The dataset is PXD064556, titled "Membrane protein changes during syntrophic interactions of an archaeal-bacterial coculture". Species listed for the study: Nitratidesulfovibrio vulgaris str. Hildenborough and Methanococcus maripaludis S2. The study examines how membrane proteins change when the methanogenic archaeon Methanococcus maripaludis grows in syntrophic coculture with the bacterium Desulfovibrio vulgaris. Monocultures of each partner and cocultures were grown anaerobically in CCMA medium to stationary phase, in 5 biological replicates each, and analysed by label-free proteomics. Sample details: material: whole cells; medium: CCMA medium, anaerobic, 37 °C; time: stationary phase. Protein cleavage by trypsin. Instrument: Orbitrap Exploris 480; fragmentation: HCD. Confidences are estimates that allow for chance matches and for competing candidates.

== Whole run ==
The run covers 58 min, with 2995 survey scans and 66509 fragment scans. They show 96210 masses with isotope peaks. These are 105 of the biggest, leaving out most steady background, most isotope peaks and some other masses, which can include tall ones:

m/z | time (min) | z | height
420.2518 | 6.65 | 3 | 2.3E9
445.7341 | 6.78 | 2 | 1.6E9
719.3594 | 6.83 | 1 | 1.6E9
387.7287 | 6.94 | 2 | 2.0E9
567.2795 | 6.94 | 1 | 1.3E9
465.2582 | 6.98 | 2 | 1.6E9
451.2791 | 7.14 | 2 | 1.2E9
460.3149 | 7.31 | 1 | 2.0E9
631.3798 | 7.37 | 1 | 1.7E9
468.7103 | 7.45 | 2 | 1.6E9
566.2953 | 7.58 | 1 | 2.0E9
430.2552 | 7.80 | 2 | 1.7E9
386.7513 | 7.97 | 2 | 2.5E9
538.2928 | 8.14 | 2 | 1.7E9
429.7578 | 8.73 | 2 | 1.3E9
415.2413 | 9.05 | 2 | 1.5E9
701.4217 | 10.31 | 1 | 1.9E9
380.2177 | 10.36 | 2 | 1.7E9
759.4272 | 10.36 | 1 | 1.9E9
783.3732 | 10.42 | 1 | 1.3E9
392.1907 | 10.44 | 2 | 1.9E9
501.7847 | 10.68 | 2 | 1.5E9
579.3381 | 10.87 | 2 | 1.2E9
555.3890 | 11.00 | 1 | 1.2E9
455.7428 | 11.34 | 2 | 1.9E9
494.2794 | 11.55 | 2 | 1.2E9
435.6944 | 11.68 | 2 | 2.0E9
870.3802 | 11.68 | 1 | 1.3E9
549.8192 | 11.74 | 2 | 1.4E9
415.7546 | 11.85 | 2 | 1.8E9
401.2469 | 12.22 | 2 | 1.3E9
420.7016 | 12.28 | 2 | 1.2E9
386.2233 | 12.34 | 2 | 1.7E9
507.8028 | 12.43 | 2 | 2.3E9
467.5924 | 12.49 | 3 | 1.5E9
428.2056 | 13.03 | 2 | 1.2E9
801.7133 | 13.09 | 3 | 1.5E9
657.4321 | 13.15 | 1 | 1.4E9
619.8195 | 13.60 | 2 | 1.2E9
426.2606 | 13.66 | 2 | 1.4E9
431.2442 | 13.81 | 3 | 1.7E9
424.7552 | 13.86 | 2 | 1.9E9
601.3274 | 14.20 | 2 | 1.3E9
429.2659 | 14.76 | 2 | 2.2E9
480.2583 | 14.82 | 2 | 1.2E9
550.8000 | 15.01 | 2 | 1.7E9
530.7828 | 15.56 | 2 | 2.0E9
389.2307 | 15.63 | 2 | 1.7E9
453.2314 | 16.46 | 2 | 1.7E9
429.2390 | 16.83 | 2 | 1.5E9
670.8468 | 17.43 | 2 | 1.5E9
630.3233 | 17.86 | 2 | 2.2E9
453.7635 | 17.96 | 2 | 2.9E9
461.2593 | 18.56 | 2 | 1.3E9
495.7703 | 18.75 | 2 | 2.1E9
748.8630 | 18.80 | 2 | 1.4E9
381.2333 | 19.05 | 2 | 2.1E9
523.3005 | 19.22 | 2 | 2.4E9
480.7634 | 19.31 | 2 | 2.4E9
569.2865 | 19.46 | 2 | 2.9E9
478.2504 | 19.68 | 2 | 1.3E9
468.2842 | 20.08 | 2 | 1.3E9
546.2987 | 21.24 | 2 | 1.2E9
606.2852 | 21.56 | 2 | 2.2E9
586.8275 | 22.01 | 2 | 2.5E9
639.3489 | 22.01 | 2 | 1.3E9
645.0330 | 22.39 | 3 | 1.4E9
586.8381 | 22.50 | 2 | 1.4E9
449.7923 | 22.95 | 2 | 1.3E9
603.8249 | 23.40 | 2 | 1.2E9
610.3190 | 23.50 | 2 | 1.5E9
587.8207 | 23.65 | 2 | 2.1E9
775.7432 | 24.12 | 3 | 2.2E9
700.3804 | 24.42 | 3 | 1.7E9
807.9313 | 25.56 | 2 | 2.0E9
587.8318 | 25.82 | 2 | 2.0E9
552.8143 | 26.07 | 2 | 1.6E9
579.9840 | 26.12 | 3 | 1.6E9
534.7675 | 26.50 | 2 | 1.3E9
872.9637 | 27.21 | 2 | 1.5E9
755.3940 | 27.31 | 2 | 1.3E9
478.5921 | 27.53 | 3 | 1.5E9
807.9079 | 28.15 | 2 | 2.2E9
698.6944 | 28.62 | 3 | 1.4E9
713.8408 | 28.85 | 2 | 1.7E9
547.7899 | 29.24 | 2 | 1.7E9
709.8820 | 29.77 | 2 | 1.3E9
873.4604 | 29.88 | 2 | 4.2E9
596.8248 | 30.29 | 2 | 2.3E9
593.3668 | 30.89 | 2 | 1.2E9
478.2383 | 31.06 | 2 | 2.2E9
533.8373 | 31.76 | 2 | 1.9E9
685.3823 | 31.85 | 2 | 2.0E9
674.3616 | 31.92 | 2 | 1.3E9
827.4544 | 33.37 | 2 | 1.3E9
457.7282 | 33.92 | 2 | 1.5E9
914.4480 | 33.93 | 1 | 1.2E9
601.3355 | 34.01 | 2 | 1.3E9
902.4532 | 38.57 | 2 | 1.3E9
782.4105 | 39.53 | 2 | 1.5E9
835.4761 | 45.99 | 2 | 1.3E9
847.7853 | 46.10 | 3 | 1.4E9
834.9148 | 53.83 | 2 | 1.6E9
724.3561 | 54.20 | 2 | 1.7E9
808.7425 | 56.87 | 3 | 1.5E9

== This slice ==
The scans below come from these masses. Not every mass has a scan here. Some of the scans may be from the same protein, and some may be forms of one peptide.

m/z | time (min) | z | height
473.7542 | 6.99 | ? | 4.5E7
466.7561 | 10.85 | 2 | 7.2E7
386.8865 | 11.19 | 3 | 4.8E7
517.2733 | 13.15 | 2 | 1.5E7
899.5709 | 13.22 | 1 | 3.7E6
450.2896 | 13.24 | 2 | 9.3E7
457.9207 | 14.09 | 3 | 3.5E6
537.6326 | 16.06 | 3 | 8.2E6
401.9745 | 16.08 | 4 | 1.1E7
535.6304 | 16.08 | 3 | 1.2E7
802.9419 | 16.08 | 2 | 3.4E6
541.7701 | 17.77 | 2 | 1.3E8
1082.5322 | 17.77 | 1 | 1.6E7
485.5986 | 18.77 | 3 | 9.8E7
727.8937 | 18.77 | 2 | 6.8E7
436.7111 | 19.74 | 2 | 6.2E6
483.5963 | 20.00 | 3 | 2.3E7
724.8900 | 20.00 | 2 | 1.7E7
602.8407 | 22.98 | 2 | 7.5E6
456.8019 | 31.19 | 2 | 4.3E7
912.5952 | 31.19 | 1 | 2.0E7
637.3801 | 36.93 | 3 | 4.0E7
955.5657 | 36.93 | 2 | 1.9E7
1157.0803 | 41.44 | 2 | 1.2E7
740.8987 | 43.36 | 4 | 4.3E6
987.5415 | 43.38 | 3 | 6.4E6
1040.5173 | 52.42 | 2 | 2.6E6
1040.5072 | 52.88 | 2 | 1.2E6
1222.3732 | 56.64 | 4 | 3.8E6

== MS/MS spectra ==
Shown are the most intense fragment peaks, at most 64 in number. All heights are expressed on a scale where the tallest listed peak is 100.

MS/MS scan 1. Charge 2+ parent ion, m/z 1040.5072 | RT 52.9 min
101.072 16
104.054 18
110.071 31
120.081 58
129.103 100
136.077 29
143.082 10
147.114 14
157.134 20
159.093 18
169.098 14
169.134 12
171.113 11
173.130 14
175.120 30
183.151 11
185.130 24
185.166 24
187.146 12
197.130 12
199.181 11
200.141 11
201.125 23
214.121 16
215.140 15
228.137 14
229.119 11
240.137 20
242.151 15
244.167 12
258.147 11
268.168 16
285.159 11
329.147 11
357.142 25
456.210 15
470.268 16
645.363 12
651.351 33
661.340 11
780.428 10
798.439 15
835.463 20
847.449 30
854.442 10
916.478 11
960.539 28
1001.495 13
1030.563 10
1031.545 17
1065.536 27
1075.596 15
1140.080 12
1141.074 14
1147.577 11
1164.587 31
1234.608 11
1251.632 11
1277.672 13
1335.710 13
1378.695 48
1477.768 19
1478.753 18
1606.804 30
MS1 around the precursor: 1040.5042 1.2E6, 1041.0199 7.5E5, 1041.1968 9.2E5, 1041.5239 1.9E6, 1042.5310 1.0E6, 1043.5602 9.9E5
Rank 1: DGTTVEVDVVDDALSFRIE, 0.90
From: Chaperone protein ClpB (clpB, Q72AW6, Nitratidesulfovibrio vulgaris)
Ion assignments: 120.081 [immonium F], 357.142 [b4-H2O], 456.210 [b5-H2O], 651.351 [y5], 835.463 [y7], 1065.536 [y9], 1147.577 [y10-NH3], 1164.587 [y10], 1378.695 [y12], 1477.768 [y13], 1606.804 [y14]

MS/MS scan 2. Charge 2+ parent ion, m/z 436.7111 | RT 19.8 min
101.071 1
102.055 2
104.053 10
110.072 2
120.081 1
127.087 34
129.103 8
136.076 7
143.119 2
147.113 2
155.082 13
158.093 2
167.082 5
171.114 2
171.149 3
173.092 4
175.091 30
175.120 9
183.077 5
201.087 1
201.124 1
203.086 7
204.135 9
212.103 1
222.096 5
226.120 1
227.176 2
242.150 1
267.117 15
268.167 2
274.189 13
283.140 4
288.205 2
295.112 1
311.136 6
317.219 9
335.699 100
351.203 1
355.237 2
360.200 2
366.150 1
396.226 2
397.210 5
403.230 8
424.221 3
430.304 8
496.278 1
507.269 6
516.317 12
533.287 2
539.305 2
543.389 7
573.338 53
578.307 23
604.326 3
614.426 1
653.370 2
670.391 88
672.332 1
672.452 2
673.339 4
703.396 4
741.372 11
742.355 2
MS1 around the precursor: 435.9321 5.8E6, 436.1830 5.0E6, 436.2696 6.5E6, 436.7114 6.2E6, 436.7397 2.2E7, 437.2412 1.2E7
Rank 1: MYAFNAR, 0.99
From: VacJ lipoprotein, putative (DVU_3158, Q726F0, Nitratidesulfovibrio vulgaris)
Ion assignments: 104.053 [immonium M], 120.081 [immonium F], 136.076 [immonium Y], 158.093 [y1-NH3], 175.120 [y1], 267.117 [a2], 295.112 [b2], 360.200 [y3], 366.150 [b3], 507.269 [y4], 578.307 [y5], 741.372 [y6]
Another precursor seems to contribute: EAGAIILGK, 2+, precursor 436.27. Ions: 147.113 [y1], 201.087 [b2], 204.135 [y2], 317.219 [y3], 430.304 [y4], 543.389 [y5], 614.426 [y6]

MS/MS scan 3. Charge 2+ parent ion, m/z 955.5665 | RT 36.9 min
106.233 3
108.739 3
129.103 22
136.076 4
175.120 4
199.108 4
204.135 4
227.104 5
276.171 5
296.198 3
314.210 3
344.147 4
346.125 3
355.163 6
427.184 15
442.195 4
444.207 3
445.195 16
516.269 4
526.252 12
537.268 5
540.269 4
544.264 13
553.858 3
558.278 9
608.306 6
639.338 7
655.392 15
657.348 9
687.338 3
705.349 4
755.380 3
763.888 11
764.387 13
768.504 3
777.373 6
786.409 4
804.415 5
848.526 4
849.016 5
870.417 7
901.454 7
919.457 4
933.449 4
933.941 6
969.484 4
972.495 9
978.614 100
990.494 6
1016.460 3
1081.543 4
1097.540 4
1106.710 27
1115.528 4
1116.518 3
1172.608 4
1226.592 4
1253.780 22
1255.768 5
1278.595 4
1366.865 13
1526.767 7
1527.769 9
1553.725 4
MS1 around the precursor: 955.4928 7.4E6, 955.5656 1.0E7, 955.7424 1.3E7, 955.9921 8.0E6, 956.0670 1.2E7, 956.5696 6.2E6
Rank 1: VDETVLFKPLLPAQIAR, 0.99
From: Chaperone protein ClpB (clpB, Q72AW6, Nitratidesulfovibrio vulgaris)
Ion assignments: 175.120 [y1], 276.171 [FK internal], 296.198 [TVL-H2O internal], 314.210 [TVL internal], 344.147 [b3], 346.125 [DET internal], 427.184 [b4-H2O], 445.195 [b4], 516.269 [a5], 526.252 [b5-H2O], 544.264 [b5], 553.858 [y10++], 639.338 [b6-H2O], 655.392 [y6], 657.348 [b6], 786.409 [b7-H2O], 804.415 [b7], 978.614 [y9], 1106.710 [y10], 1253.780 [y11], 1366.865 [y12]
Another precursor seems to contribute: VSDAAKAEEDVYKTGDSVLISIPEQSIAGHVAFGEGK, 4+, precursor 955.24. Ions: 204.135 [y2], 537.268 [y5], 608.306 [y6], 901.454 [y9], 972.495 [y10], 1016.460 [b10], 1115.528 [b11], 1172.608 [y12], 1278.595 [b12], 1526.767 [y15]

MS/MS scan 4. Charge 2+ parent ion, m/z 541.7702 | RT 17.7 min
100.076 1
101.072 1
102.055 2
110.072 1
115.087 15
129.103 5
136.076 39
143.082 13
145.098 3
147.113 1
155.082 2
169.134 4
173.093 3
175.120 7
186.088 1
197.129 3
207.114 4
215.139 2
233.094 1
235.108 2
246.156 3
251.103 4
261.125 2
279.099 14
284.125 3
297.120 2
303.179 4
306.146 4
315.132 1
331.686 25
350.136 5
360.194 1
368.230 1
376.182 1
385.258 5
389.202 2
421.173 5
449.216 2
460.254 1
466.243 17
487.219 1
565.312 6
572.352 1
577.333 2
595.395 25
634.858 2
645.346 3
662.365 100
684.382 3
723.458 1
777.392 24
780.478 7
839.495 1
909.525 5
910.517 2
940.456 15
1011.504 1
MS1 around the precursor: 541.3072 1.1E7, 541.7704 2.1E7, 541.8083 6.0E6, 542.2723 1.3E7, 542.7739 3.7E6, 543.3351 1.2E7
Rank 1: AAYDPVYGAR, 0.99
From: Chaperone protein ClpB (clpB, Q72AW6, Nitratidesulfovibrio vulgaris)
Ion assignments: 115.087 [a2], 136.076 [immonium Y], 143.082 [b2], 169.134 [PV-CO internal], 175.120 [y1], 197.129 [PV internal], 207.114 [AY-CO internal], 235.108 [AY internal], 246.156 [y2], 251.103 [YD-CO internal], 279.099 [YD internal], 303.179 [y3], 306.146 [b3], 331.686 [y6++], 350.136 [AYD internal], 360.194 [PVY internal], 389.202 [y7++], 421.173 [b4], 449.216 [y4-NH3], 466.243 [y4], 565.312 [y5], 662.365 [y6], 777.392 [y7], 940.456 [y8]

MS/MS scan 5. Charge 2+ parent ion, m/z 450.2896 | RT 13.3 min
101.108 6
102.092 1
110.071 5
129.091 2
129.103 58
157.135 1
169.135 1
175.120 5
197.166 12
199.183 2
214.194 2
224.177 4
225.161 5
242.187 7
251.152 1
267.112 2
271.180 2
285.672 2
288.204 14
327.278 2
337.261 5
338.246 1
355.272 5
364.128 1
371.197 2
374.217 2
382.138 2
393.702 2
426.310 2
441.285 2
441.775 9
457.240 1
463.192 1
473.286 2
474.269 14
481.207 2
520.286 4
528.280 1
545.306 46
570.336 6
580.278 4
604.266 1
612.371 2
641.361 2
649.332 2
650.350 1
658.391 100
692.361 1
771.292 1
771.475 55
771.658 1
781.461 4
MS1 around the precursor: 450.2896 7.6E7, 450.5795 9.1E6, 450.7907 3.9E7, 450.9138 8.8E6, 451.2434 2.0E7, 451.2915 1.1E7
Rank 1: KLIAGELR, 0.99
From: Chaperone protein ClpB (clpB, Q72AW6, Nitratidesulfovibrio vulgaris)
Ion assignments: 101.108 [a1], 175.120 [y1], 214.194 [a2], 224.177 [b2-H2O], 225.161 [b2-NH3], 242.187 [b2], 271.180 [y2-NH3], 288.204 [y2], 327.278 [a3], 337.261 [b3-H2O], 338.246 [b3-NH3], 355.272 [b3], 371.197 [IAGE internal], 426.310 [b4], 441.285 [parent-H2O++], 441.775 [parent-NH3++], 457.240 [y4-NH3], 474.269 [y4], 528.280 [y5-NH3], 545.306 [y5], 612.371 [b6], 641.361 [y6-NH3], 658.391 [y6], 771.475 [y7]
Another precursor seems to contribute: EHDVVVTPVAQR, 3+, precursor 450.58. Ions: 267.112 [b2], 374.217 [y3], 382.138 [b3], 473.286 [y4], 481.207 [b4], 570.336 [y5], 580.278 [b5]

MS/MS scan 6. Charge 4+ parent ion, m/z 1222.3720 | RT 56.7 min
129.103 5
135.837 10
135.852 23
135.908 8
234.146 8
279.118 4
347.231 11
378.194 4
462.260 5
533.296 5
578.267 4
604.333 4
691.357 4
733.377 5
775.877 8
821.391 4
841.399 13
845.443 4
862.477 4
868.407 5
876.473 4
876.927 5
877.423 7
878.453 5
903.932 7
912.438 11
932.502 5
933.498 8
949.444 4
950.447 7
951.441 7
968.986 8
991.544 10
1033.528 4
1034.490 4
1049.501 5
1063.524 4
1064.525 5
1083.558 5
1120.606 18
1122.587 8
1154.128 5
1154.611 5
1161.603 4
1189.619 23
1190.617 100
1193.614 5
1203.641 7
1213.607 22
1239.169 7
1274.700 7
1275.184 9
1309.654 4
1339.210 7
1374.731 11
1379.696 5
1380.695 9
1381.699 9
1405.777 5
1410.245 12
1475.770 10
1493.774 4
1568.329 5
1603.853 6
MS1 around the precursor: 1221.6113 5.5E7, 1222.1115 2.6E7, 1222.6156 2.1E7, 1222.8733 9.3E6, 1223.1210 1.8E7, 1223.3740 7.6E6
Rank 1: unassigned

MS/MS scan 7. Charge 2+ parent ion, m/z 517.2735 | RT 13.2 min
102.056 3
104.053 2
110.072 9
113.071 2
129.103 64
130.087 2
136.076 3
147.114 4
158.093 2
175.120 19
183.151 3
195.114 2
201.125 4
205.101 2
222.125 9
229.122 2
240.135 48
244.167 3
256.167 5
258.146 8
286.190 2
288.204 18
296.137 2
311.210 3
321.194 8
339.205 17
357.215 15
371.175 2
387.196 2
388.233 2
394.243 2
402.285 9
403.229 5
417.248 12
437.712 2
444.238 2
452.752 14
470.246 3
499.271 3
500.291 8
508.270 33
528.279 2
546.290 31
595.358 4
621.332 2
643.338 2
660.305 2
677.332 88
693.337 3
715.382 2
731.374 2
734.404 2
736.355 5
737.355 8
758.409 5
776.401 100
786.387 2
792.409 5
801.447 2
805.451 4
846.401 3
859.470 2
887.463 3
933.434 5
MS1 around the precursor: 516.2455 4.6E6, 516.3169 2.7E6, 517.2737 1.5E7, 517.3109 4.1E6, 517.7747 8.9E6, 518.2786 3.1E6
Rank 1: EKVMEELR, 0.99
From: Chaperone protein ClpB (clpB, Q72AW6, Nitratidesulfovibrio vulgaris)
Ion assignments: 102.056 [a1], 104.053 [immonium M], 158.093 [y1-NH3], 175.120 [y1], 240.135 [b2-H2O], 258.146 [b2], 288.204 [y2], 339.205 [b3-H2O], 357.215 [b3], 417.248 [y3], 444.238 [y7-NH3++], 452.752 [y7++], 470.246 [b4-H2O], 508.270 [parent-H2O++], 528.279 [y4-H2O], 546.290 [y4], 660.305 [y5-NH3], 677.332 [y5], 776.401 [y6], 887.463 [y7-NH3]

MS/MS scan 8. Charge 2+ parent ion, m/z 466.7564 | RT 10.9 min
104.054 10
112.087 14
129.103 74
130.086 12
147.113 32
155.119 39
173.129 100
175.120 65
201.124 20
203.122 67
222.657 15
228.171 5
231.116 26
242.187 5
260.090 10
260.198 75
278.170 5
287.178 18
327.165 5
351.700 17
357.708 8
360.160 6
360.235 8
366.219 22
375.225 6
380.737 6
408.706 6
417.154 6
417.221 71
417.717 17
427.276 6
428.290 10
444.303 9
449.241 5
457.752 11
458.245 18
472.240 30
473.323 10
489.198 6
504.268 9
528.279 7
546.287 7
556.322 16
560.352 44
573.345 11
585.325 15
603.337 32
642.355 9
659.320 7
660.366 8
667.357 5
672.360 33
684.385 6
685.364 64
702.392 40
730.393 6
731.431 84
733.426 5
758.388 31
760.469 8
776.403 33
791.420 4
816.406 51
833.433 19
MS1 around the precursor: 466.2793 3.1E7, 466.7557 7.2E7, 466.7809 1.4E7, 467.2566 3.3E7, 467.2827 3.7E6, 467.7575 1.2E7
Rank 1: VMEELRR, 0.99
From: Chaperone protein ClpB (clpB, Q72AW6, Nitratidesulfovibrio vulgaris)
Ion assignments: 104.054 [immonium M], 112.087 [immonium R-NH3], 175.120 [y1], 203.122 [a2], 231.116 [b2], 278.170 [y4-H2O++], 287.178 [y4++], 351.700 [y5++], 360.160 [b3], 408.706 [y6-NH3++], 417.221 [y6++], 427.276 [y3-NH3], 444.303 [y3], 457.752 [parent-H2O++], 458.245 [parent-NH3++], 489.198 [b4], 528.279 [EELR internal], 556.322 [y4-NH3], 573.345 [y4], 684.385 [y5-H2O], 685.364 [y5-NH3], 702.392 [y5], 730.393 [a6], 758.388 [b6], 816.406 [y6-NH3], 833.433 [y6]

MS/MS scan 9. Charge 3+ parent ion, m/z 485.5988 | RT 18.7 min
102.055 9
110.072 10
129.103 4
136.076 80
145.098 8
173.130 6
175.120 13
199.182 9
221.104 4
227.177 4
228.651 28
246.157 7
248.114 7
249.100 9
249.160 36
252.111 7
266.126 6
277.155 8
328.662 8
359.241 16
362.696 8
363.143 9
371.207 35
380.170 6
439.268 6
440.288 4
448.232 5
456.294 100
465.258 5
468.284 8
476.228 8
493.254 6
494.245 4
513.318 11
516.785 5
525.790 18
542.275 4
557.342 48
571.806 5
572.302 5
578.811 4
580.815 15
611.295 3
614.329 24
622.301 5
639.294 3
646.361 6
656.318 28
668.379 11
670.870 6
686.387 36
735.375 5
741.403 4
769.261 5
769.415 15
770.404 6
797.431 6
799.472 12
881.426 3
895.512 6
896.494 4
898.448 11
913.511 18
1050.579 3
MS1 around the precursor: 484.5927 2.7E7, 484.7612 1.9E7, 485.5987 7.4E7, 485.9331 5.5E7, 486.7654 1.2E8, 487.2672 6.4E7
Rank 1: YLQHNIETPLAR, 0.99
From: Chaperone protein ClpB (clpB, Q72AW6, Nitratidesulfovibrio vulgaris)
Ion assignments: 102.055 [immonium E], 110.072 [immonium H], 136.076 [immonium Y], 175.120 [y1], 228.651 [y4++], 246.157 [y2], 249.160 [a2], 252.111 [HN internal], 266.126 [QH internal], 277.155 [b2], 328.662 [b5++], 359.241 [y3], 380.170 [QHN internal], 439.268 [y4-NH3], 456.294 [y4], 493.254 [LQHN internal], 516.785 [y9-H2O++], 525.790 [y9++], 542.275 [b4], 557.342 [y5], 580.815 [y10-H2O++], 639.294 [b5-NH3], 646.361 [y11++], 656.318 [b5], 668.379 [y6-H2O], 686.387 [y6], 799.472 [y7], 881.426 [b7-NH3], 896.494 [y8-NH3], 898.448 [b7], 913.511 [y8], 1050.579 [y9]

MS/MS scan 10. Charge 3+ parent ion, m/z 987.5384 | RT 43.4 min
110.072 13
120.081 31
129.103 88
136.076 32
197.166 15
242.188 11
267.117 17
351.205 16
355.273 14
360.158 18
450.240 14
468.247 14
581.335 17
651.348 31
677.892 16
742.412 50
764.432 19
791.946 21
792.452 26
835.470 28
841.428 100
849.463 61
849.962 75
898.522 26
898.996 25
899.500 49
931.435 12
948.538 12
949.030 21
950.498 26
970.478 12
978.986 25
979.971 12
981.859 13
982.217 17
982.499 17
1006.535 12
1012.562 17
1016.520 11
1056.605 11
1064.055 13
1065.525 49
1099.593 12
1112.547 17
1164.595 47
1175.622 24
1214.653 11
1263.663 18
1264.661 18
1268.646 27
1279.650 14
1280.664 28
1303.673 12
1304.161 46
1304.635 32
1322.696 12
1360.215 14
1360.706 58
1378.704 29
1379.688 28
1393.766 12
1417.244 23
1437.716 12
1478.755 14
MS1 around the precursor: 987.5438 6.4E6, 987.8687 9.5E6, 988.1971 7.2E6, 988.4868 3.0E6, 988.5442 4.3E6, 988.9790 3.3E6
Against scan 1, the neutral mass is about 880.59 Da heavier. Shared peaks include scan 1's y5, y7, y9, y10 and y12.
Rank 1: KLIAGELRDGTTVEVDVVDDALSFRIE, 0.90
From: Chaperone protein ClpB (clpB, Q72AW6, Nitratidesulfovibrio vulgaris)
Ion assignments: 120.081 [immonium F], 242.188 [b2], 355.273 [b3], 651.348 [y5], 677.892 [b13++], 742.412 [b14++], 764.432 [y6], 791.946 [b15++], 792.452 [b15++ isotope], 835.470 [y7], 849.463 [b16++], 849.962 [b16++ isotope], 898.996 [b17++], 899.500 [b17++ isotope], 948.538 [b18++], 950.498 [y8], 981.859 [parent-NH3+++], 1065.525 [y9], 1164.595 [y10], 1263.663 [y11], 1264.661 [y11 isotope], 1360.215 [y25++], 1378.704 [y12]
Another precursor seems to contribute: MYPFDFYNPTHIVFGK, 2+, precursor 988.48. Ions: 351.205 [y3], 898.522 [y8], 1012.562 [y9], 1175.622 [y10], 1322.696 [y11], 1437.716 [y12]

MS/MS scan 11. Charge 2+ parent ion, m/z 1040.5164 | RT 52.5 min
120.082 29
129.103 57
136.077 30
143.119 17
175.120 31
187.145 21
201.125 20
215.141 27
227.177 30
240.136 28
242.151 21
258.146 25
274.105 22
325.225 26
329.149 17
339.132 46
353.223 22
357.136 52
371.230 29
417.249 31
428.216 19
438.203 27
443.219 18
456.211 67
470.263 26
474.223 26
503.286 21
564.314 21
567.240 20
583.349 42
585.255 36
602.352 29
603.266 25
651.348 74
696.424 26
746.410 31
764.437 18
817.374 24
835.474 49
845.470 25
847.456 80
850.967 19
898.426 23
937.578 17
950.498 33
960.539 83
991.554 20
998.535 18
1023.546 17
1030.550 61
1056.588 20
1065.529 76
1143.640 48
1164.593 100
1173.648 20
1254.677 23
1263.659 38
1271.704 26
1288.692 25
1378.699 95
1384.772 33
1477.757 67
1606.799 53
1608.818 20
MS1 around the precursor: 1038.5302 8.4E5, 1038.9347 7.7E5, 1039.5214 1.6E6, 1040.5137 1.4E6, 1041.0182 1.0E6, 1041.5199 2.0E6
Same precursor as scan 1 and at about the same time. Recurring here: scan 1's y5, y7, y9, y10, y12, y13 and y14.
Rank 1: DGTTVEVDVVDDALSFRIE, 0.99
From: Chaperone protein ClpB (clpB, Q72AW6, Nitratidesulfovibrio vulgaris)
Ion assignments: 120.082 [immonium F], 201.125 [TV internal], 274.105 [b3], 357.136 [b4-H2O], 417.249 [y3], 443.219 [VEVD internal], 456.211 [b5-H2O], 474.223 [b5], 564.314 [y4], 585.255 [b6-H2O], 603.266 [b6], 651.348 [y5], 746.410 [y6-H2O], 764.437 [y6], 817.374 [b8], 835.474 [y7], 898.426 [b9-H2O], 950.498 [y8], 1065.529 [y9], 1164.593 [y10], 1263.659 [y11], 1378.699 [y12], 1477.757 [y13], 1606.799 [y14]
Another precursor seems to contribute: LLINELLQLGQGSVVELNK, 2+, precursor 1040.61. Ions: 227.177 [b2], 503.286 [y4], 583.349 [b5], 602.352 [y5], 937.578 [b8], 1143.640 [y11], 1271.704 [y12]

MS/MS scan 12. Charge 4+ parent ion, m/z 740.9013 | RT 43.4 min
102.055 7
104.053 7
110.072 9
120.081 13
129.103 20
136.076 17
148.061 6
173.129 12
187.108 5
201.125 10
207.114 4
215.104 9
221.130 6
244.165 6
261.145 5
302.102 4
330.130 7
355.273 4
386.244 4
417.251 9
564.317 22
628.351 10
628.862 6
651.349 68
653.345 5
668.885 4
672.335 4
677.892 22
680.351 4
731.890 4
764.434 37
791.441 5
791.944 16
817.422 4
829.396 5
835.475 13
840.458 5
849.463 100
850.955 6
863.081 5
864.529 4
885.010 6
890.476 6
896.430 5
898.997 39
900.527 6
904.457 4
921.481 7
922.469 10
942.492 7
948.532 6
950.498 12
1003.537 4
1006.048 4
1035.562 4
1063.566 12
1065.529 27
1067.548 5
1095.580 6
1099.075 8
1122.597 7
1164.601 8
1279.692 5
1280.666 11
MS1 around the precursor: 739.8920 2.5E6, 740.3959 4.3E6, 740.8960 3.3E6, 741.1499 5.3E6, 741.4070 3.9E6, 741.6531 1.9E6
The same neutral mass as scan 10, at another charge and at about the same time. Recurring here: scan 10's b17++, b18++, y5, y6, y7, y8, y9 and y10.
Rank 1: KLIAGELRDGTTVEVDVVDDALSFRIE, 0.99
From: Chaperone protein ClpB (clpB, Q72AW6, Nitratidesulfovibrio vulgaris)
Ion assignments: 102.055 [immonium E], 120.081 [immonium F], 148.061 [y1], 173.129 [TV-CO internal], 187.108 [VD-CO internal], 201.125 [TV internal], 215.104 [VD internal], 261.145 [y2], 302.102 [DDA internal], 330.130 [VDD internal], 355.273 [b3], 417.251 [y3], 564.317 [y4], 628.351 [b12++], 651.349 [y5], 668.885 [b13-H2O++], 677.892 [b13++], 764.434 [y6], 791.944 [b15++], 835.475 [y7], 840.458 [b16-H2O++], 849.463 [b16++], 864.529 [b8-NH3], 890.476 [b17-NH3++], 898.997 [b17++], 948.532 [b18++], 950.498 [y8], 1006.048 [b19++], 1063.566 [b20++], 1065.529 [y9], 1099.075 [b21++], 1164.601 [y10]

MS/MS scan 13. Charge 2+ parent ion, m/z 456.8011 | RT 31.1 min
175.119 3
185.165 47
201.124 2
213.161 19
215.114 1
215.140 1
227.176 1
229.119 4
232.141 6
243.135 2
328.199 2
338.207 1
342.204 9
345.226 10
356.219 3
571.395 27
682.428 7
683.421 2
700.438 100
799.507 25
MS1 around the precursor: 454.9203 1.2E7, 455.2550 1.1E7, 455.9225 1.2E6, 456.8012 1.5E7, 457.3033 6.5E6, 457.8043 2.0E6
Rank 1: IVELLLGR, 0.99
From: Chaperone protein ClpB (clpB, Q72AW6, Nitratidesulfovibrio vulgaris)
Ion assignments: 175.119 [y1], 185.165 [a2], 201.124 [VE-CO internal], 213.161 [b2], 215.114 [y2-NH3], 215.140 [EL-CO internal], 227.176 [LL internal], 229.119 [VE internal], 232.141 [y2], 243.135 [EL internal], 328.199 [y3-NH3], 338.207 [ELL-H2O internal], 342.204 [b3], 345.226 [y3], 356.219 [ELL internal], 571.395 [y5], 682.428 [y6-H2O], 700.438 [y6], 799.507 [y7]

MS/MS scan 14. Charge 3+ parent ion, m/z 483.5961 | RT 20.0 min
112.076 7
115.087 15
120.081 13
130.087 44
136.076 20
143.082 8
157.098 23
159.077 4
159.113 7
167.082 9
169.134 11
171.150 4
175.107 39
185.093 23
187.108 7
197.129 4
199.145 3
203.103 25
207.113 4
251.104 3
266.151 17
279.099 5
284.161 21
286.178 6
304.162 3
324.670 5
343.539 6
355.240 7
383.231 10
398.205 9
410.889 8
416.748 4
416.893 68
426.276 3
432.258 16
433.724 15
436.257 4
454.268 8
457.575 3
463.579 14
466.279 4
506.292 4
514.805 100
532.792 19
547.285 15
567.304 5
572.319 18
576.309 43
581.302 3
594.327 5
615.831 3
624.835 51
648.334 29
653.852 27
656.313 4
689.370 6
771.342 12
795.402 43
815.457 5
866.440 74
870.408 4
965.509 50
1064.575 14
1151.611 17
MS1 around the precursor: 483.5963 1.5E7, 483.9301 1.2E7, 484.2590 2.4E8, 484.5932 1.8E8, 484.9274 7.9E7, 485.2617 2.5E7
Against scan 4, this peptide measures about 366.24 Da heavier. Shared peaks include scan 4's b2. Shifted by that mass, divided by the ion's charge: that scan's y6++ to 514.805 (y9++ here), y7++ to 572.319 (y10++ here).
Rank 1: AAYDPVYGARPLR, 0.99
From: Chaperone protein ClpB (clpB, Q72AW6, Nitratidesulfovibrio vulgaris)
Ion assignments: 115.087 [a2], 136.076 [immonium Y], 143.082 [b2], 416.748 [y7++], 466.279 [y8++], 506.292 [y9-NH3++], 514.805 [y9++], 572.319 [y10++], 653.852 [y11++], 689.370 [y12++], 815.457 [y7-NH3]
Another precursor seems to contribute: TTPSVVAFTDKER, 3+, precursor 484.26. Ions: 203.103 [b2], 304.162 [y2], 432.258 [y3], 547.285 [y4], 648.334 [y5], 795.402 [y6], 866.440 [y7], 965.509 [y8], 1064.575 [y9], 1151.611 [y10]

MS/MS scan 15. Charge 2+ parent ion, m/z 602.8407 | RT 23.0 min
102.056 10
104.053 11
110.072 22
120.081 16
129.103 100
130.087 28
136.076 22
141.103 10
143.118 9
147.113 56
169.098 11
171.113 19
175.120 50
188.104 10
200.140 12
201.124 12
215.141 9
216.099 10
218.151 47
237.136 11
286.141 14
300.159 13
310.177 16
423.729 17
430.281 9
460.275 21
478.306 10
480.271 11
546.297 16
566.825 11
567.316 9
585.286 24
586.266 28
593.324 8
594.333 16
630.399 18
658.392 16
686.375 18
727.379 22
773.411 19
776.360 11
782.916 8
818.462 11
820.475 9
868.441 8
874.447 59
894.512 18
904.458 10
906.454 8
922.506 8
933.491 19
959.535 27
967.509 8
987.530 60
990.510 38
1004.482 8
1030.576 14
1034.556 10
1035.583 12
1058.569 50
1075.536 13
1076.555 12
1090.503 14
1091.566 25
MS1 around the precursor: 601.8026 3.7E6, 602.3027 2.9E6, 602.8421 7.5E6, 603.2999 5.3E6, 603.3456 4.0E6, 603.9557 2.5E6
Rank 1: LGDVARDFIAK, 0.99
From: Chaperone protein ClpB (clpB, Q72AW6, Nitratidesulfovibrio vulgaris)
Ion assignments: 120.081 [immonium F], 129.103 [y1-H2O], 130.087 [y1-NH3], 143.118 [a2], 147.113 [y1], 171.113 [b2], 200.140 [y2-H2O], 201.124 [y2-NH3], 218.151 [y2], 286.141 [b3], 460.275 [y8++], 478.306 [y4], 546.297 [y10++], 593.324 [y5], 594.333 [parent-NH3++], 727.379 [b7], 820.475 [y7], 874.447 [b8], 959.535 [a9], 987.530 [b9], 1030.576 [a10], 1034.556 [y9], 1058.569 [b10]

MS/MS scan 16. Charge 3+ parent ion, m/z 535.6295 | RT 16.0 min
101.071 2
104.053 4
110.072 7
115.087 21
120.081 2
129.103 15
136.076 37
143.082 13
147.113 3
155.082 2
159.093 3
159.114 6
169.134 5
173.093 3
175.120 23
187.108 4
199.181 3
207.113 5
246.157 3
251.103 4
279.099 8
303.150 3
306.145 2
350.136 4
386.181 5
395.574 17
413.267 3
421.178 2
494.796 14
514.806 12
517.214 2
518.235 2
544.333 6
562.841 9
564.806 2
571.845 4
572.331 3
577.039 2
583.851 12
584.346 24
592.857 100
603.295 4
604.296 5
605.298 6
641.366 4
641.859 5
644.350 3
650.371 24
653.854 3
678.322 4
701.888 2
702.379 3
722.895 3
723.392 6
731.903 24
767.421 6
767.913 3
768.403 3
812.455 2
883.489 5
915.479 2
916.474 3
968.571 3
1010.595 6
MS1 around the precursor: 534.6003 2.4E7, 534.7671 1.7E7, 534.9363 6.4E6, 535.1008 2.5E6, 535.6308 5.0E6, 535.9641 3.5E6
Against scan 14, this peptide measures about 156.10 Da heavier. Shared peaks include scan 14's b2. Shifted by that mass, divided by the ion's charge: that scan's y7++ to 494.796 (y8++ here), y8++ to 544.333 (y9++ here), y9++ to 592.857 (y10++ here), y10++ to 650.371 (y11++ here), y11++ to 731.903 (y12++ here).
Rank 1: AAYDPVYGARPLRR, 0.99
From: Chaperone protein ClpB (clpB, Q72AW6, Nitratidesulfovibrio vulgaris)
Ion assignments: 115.087 [a2], 136.076 [immonium Y], 143.082 [b2], 175.120 [y1], 251.103 [YD-CO internal], 279.099 [YD internal], 306.145 [b3], 350.136 [AYD internal], 413.267 [y7++], 421.178 [b4], 494.796 [y8++], 544.333 [y9++], 584.346 [y10-NH3++], 592.857 [y10++], 641.366 [y11-H2O++], 641.859 [y11-NH3++], 644.350 [PVYGAR internal], 650.371 [y11++], 722.895 [y12-H2O++], 723.392 [y12-NH3++], 731.903 [y12++], 767.421 [y13++]

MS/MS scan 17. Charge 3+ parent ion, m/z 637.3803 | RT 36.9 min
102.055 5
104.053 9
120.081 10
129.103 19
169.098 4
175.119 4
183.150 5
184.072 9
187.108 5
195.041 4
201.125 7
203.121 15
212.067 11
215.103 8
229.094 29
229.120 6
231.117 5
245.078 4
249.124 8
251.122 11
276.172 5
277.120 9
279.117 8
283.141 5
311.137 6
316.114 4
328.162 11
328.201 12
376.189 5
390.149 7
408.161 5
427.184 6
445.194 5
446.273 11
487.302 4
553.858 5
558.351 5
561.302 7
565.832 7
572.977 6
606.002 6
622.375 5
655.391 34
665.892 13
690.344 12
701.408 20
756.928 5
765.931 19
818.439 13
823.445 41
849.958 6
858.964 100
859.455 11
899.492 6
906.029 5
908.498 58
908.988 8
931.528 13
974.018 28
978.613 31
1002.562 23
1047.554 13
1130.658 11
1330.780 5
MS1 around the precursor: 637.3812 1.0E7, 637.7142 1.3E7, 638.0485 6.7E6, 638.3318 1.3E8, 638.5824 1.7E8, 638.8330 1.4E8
Same neutral mass as scan 3, in a different charge state and at about the same time. Shared peaks include that scan's b4, y1, y6, y9 and y10++.
Rank 1: VDETVLFKPLLPAQIAR, 0.99
From: Chaperone protein ClpB (clpB, Q72AW6, Nitratidesulfovibrio vulgaris)
Ion assignments: 102.055 [immonium E], 120.081 [immonium F], 175.119 [y1], 187.108 [a2], 215.103 [b2], 328.201 [y6++], 427.184 [b4-H2O], 445.194 [b4], 487.302 [y4], 553.858 [y10++], 655.391 [y6], 906.029 [y16++], 978.613 [y9]
Another precursor seems to contribute: NNVEFMVADEASLKALKEDLASR, 4+, precursor 638.33. Ions: 229.094 [b2], 328.162 [b3], 446.273 [y4], 561.302 [y5], 690.344 [y6], 818.439 [y7], 931.528 [y8], 1002.562 [y9], 1130.658 [y10], 1330.780 [y12]

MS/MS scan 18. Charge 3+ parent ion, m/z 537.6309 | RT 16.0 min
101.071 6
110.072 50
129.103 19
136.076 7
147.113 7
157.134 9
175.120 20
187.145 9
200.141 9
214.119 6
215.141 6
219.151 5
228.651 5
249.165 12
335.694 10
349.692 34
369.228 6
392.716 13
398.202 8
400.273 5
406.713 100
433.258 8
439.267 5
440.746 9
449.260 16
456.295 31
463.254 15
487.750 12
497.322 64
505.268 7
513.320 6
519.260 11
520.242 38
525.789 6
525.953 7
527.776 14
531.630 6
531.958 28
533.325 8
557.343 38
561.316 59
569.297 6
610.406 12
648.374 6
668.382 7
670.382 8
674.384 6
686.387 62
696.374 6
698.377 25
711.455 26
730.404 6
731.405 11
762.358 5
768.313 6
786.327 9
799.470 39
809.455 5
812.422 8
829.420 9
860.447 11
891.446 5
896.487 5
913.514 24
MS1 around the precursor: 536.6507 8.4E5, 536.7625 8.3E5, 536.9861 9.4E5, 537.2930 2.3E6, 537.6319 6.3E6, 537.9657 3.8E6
Relative to scan 9, the neutral mass is about 156.10 Da heavier. Recurring here: that scan's y1, y4, y4++, y5, y6, y7, y8 and y9++. Shifted by that mass, divided by the ion's charge: that scan's b2 to 433.258 (b3 here), b4 to 698.377 (b5 here), b5 to 812.422 (b6 here), b5++ to 406.713 (b6++ here).
Rank 1: RYLQHNIETPLAR, 0.99
From: Chaperone protein ClpB (clpB, Q72AW6, Nitratidesulfovibrio vulgaris)
Ion assignments: 101.071 [immonium Q], 110.072 [immonium H], 136.076 [immonium Y], 175.120 [y1], 228.651 [y4++], 349.692 [b5++], 398.202 [b6-NH3++], 406.713 [b6++], 433.258 [b3], 439.267 [y4-NH3], 456.295 [y4], 463.254 [b7++], 519.260 [b8-NH3++], 525.789 [y9++], 527.776 [b8++], 531.630 [parent-H2O+++], 531.958 [parent-NH3+++], 533.325 [a4], 557.343 [y5], 561.316 [b4], 569.297 [b9-H2O++], 668.382 [y6-H2O], 670.382 [a5], 686.387 [y6], 698.377 [b5], 799.470 [y7], 812.422 [b6], 896.487 [y8-NH3], 913.514 [y8]

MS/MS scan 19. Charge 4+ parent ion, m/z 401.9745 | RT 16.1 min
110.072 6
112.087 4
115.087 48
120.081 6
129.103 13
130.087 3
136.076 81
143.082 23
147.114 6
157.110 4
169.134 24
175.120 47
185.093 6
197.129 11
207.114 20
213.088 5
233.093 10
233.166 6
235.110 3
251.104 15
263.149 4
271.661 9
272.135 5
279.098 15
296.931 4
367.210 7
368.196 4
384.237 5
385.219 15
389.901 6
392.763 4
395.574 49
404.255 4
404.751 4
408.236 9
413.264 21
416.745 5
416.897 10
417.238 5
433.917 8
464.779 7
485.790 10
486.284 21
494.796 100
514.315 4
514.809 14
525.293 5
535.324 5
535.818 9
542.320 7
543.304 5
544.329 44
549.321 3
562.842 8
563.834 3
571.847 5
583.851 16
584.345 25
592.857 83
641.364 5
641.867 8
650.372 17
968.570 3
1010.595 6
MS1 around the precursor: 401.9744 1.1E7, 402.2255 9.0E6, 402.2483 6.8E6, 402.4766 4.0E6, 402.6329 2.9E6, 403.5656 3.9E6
Same neutral mass as scan 16, in a different charge state and at about the same time. The peaks in common include scan 16's b2, y1, y7++, y8++, y9++, y10++ and y11++.
Rank 1: AAYDPVYGARPLRR, 0.99
From: Chaperone protein ClpB (clpB, Q72AW6, Nitratidesulfovibrio vulgaris)
Ion assignments: 112.087 [immonium R-NH3], 115.087 [a2], 136.076 [immonium Y], 143.082 [b2], 157.110 [y1-H2O], 169.134 [PV-CO internal], 175.120 [y1], 185.093 [DP-CO internal], 197.129 [PV internal], 207.114 [AY-CO internal], 213.088 [DP internal], 235.110 [AY internal], 251.104 [YD-CO internal], 279.098 [YD internal], 395.574 [y10+++], 404.751 [y7-NH3++], 413.264 [y7++], 433.917 [y11+++], 486.284 [y8-NH3++], 494.796 [y8++], 535.818 [y9-NH3++], 544.329 [y9++], 584.345 [y10-NH3++], 592.857 [y10++], 641.364 [y11-H2O++], 650.372 [y11++]

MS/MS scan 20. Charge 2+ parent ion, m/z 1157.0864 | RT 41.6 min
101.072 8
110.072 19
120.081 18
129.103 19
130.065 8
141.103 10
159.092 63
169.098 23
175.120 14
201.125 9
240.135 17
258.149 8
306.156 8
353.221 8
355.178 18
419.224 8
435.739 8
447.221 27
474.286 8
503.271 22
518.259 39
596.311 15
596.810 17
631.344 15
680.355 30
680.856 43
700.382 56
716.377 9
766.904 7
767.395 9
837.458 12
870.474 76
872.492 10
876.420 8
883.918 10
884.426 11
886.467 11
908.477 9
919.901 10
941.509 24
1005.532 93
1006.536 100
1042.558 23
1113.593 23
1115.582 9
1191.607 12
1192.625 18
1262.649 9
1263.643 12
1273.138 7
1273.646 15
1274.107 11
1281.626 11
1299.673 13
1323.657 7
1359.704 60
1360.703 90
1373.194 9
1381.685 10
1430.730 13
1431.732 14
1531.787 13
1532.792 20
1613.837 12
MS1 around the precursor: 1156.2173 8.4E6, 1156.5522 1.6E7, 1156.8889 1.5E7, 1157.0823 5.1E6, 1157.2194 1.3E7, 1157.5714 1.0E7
Rank 1: unassigned

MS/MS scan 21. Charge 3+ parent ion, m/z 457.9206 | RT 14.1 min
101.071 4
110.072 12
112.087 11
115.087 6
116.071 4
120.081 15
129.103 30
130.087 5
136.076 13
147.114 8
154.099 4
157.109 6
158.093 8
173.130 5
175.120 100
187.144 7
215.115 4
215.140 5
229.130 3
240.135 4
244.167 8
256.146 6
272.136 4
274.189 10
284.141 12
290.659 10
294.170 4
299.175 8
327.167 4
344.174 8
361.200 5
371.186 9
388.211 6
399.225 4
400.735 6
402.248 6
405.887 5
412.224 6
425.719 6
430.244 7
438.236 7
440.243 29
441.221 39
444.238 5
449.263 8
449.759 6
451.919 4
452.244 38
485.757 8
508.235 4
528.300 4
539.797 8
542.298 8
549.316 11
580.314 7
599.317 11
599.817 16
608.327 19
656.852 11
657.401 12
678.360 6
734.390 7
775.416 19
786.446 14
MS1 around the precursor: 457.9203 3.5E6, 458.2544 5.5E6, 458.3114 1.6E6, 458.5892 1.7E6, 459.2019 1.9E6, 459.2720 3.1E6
Rank 1: RHFRPEFLNR, 0.99
From: Chaperone protein ClpB (clpB, Q72AW6, Nitratidesulfovibrio vulgaris)
Ion assignments: 110.072 [immonium H], 112.087 [immonium R-NH3], 120.081 [immonium F], 157.109 [y1-H2O], 158.093 [y1-NH3], 175.120 [y1], 272.136 [y2-NH3], 290.659 [b4-NH3++], 294.170 [b2], 299.175 [b4++], 388.211 [y6++], 402.248 [y3], 405.887 [y9+++], 412.224 [b6++], 451.919 [parent-H2O+++], 452.244 [parent-NH3+++], 485.757 [b7++], 539.797 [y8++], 542.298 [b8++], 549.316 [y4], 580.314 [b4-NH3], 599.317 [b9++], 599.817 [y9-NH3++], 608.327 [y9++], 678.360 [y5], 775.416 [y6]

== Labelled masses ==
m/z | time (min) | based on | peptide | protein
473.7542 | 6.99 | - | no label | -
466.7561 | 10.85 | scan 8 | VMEELRR | clpB
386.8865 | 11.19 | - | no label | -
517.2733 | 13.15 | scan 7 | EKVMEELR | clpB
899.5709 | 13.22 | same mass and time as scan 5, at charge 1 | KLIAGELR | clpB
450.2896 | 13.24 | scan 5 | KLIAGELR | clpB
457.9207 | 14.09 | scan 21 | RHFRPEFLNR | clpB
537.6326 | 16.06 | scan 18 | RYLQHNIETPLAR | clpB
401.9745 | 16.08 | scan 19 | AAYDPVYGARPLRR | clpB
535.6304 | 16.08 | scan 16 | AAYDPVYGARPLRR | clpB
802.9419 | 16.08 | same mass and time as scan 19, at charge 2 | AAYDPVYGARPLRR | clpB
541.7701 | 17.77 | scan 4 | AAYDPVYGAR | clpB
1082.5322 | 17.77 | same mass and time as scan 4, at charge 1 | AAYDPVYGAR | clpB
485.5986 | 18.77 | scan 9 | YLQHNIETPLAR | clpB
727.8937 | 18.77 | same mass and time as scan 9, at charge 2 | YLQHNIETPLAR | clpB
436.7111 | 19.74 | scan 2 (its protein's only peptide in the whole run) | MYAFNAR | VacJ lipoprotein, putative (Q726F0) (rests on one peptide)
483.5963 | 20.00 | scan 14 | AAYDPVYGARPLR | clpB
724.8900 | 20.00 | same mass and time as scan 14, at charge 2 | AAYDPVYGARPLR | clpB
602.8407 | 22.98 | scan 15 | LGDVARDFIAK | clpB
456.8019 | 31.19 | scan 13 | IVELLLGR | clpB
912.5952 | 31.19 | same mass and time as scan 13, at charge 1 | IVELLLGR | clpB
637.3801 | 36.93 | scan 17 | VDETVLFKPLLPAQIAR | clpB
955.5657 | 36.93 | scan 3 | VDETVLFKPLLPAQIAR | clpB
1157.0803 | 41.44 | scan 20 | no label | -
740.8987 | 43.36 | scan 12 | KLIAGELRDGTTVEVDVVDDALSFRIE | clpB
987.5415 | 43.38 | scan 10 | KLIAGELRDGTTVEVDVVDDALSFRIE | clpB
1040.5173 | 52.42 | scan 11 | DGTTVEVDVVDDALSFRIE | clpB
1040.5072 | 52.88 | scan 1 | DGTTVEVDVVDDALSFRIE | clpB
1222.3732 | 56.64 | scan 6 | no label | -

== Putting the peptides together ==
- Scans 1, 3, 4, 5, 7, 8, 9, 10, 11, 12, 13, 14, 15, 16, 17, 18, 19 and 21: 14 peptides of Chaperone protein ClpB (clpB, Q72AW6, Nitratidesulfovibrio vulgaris). These scans cover residues 746-788 and 802-865 of its 865 residues.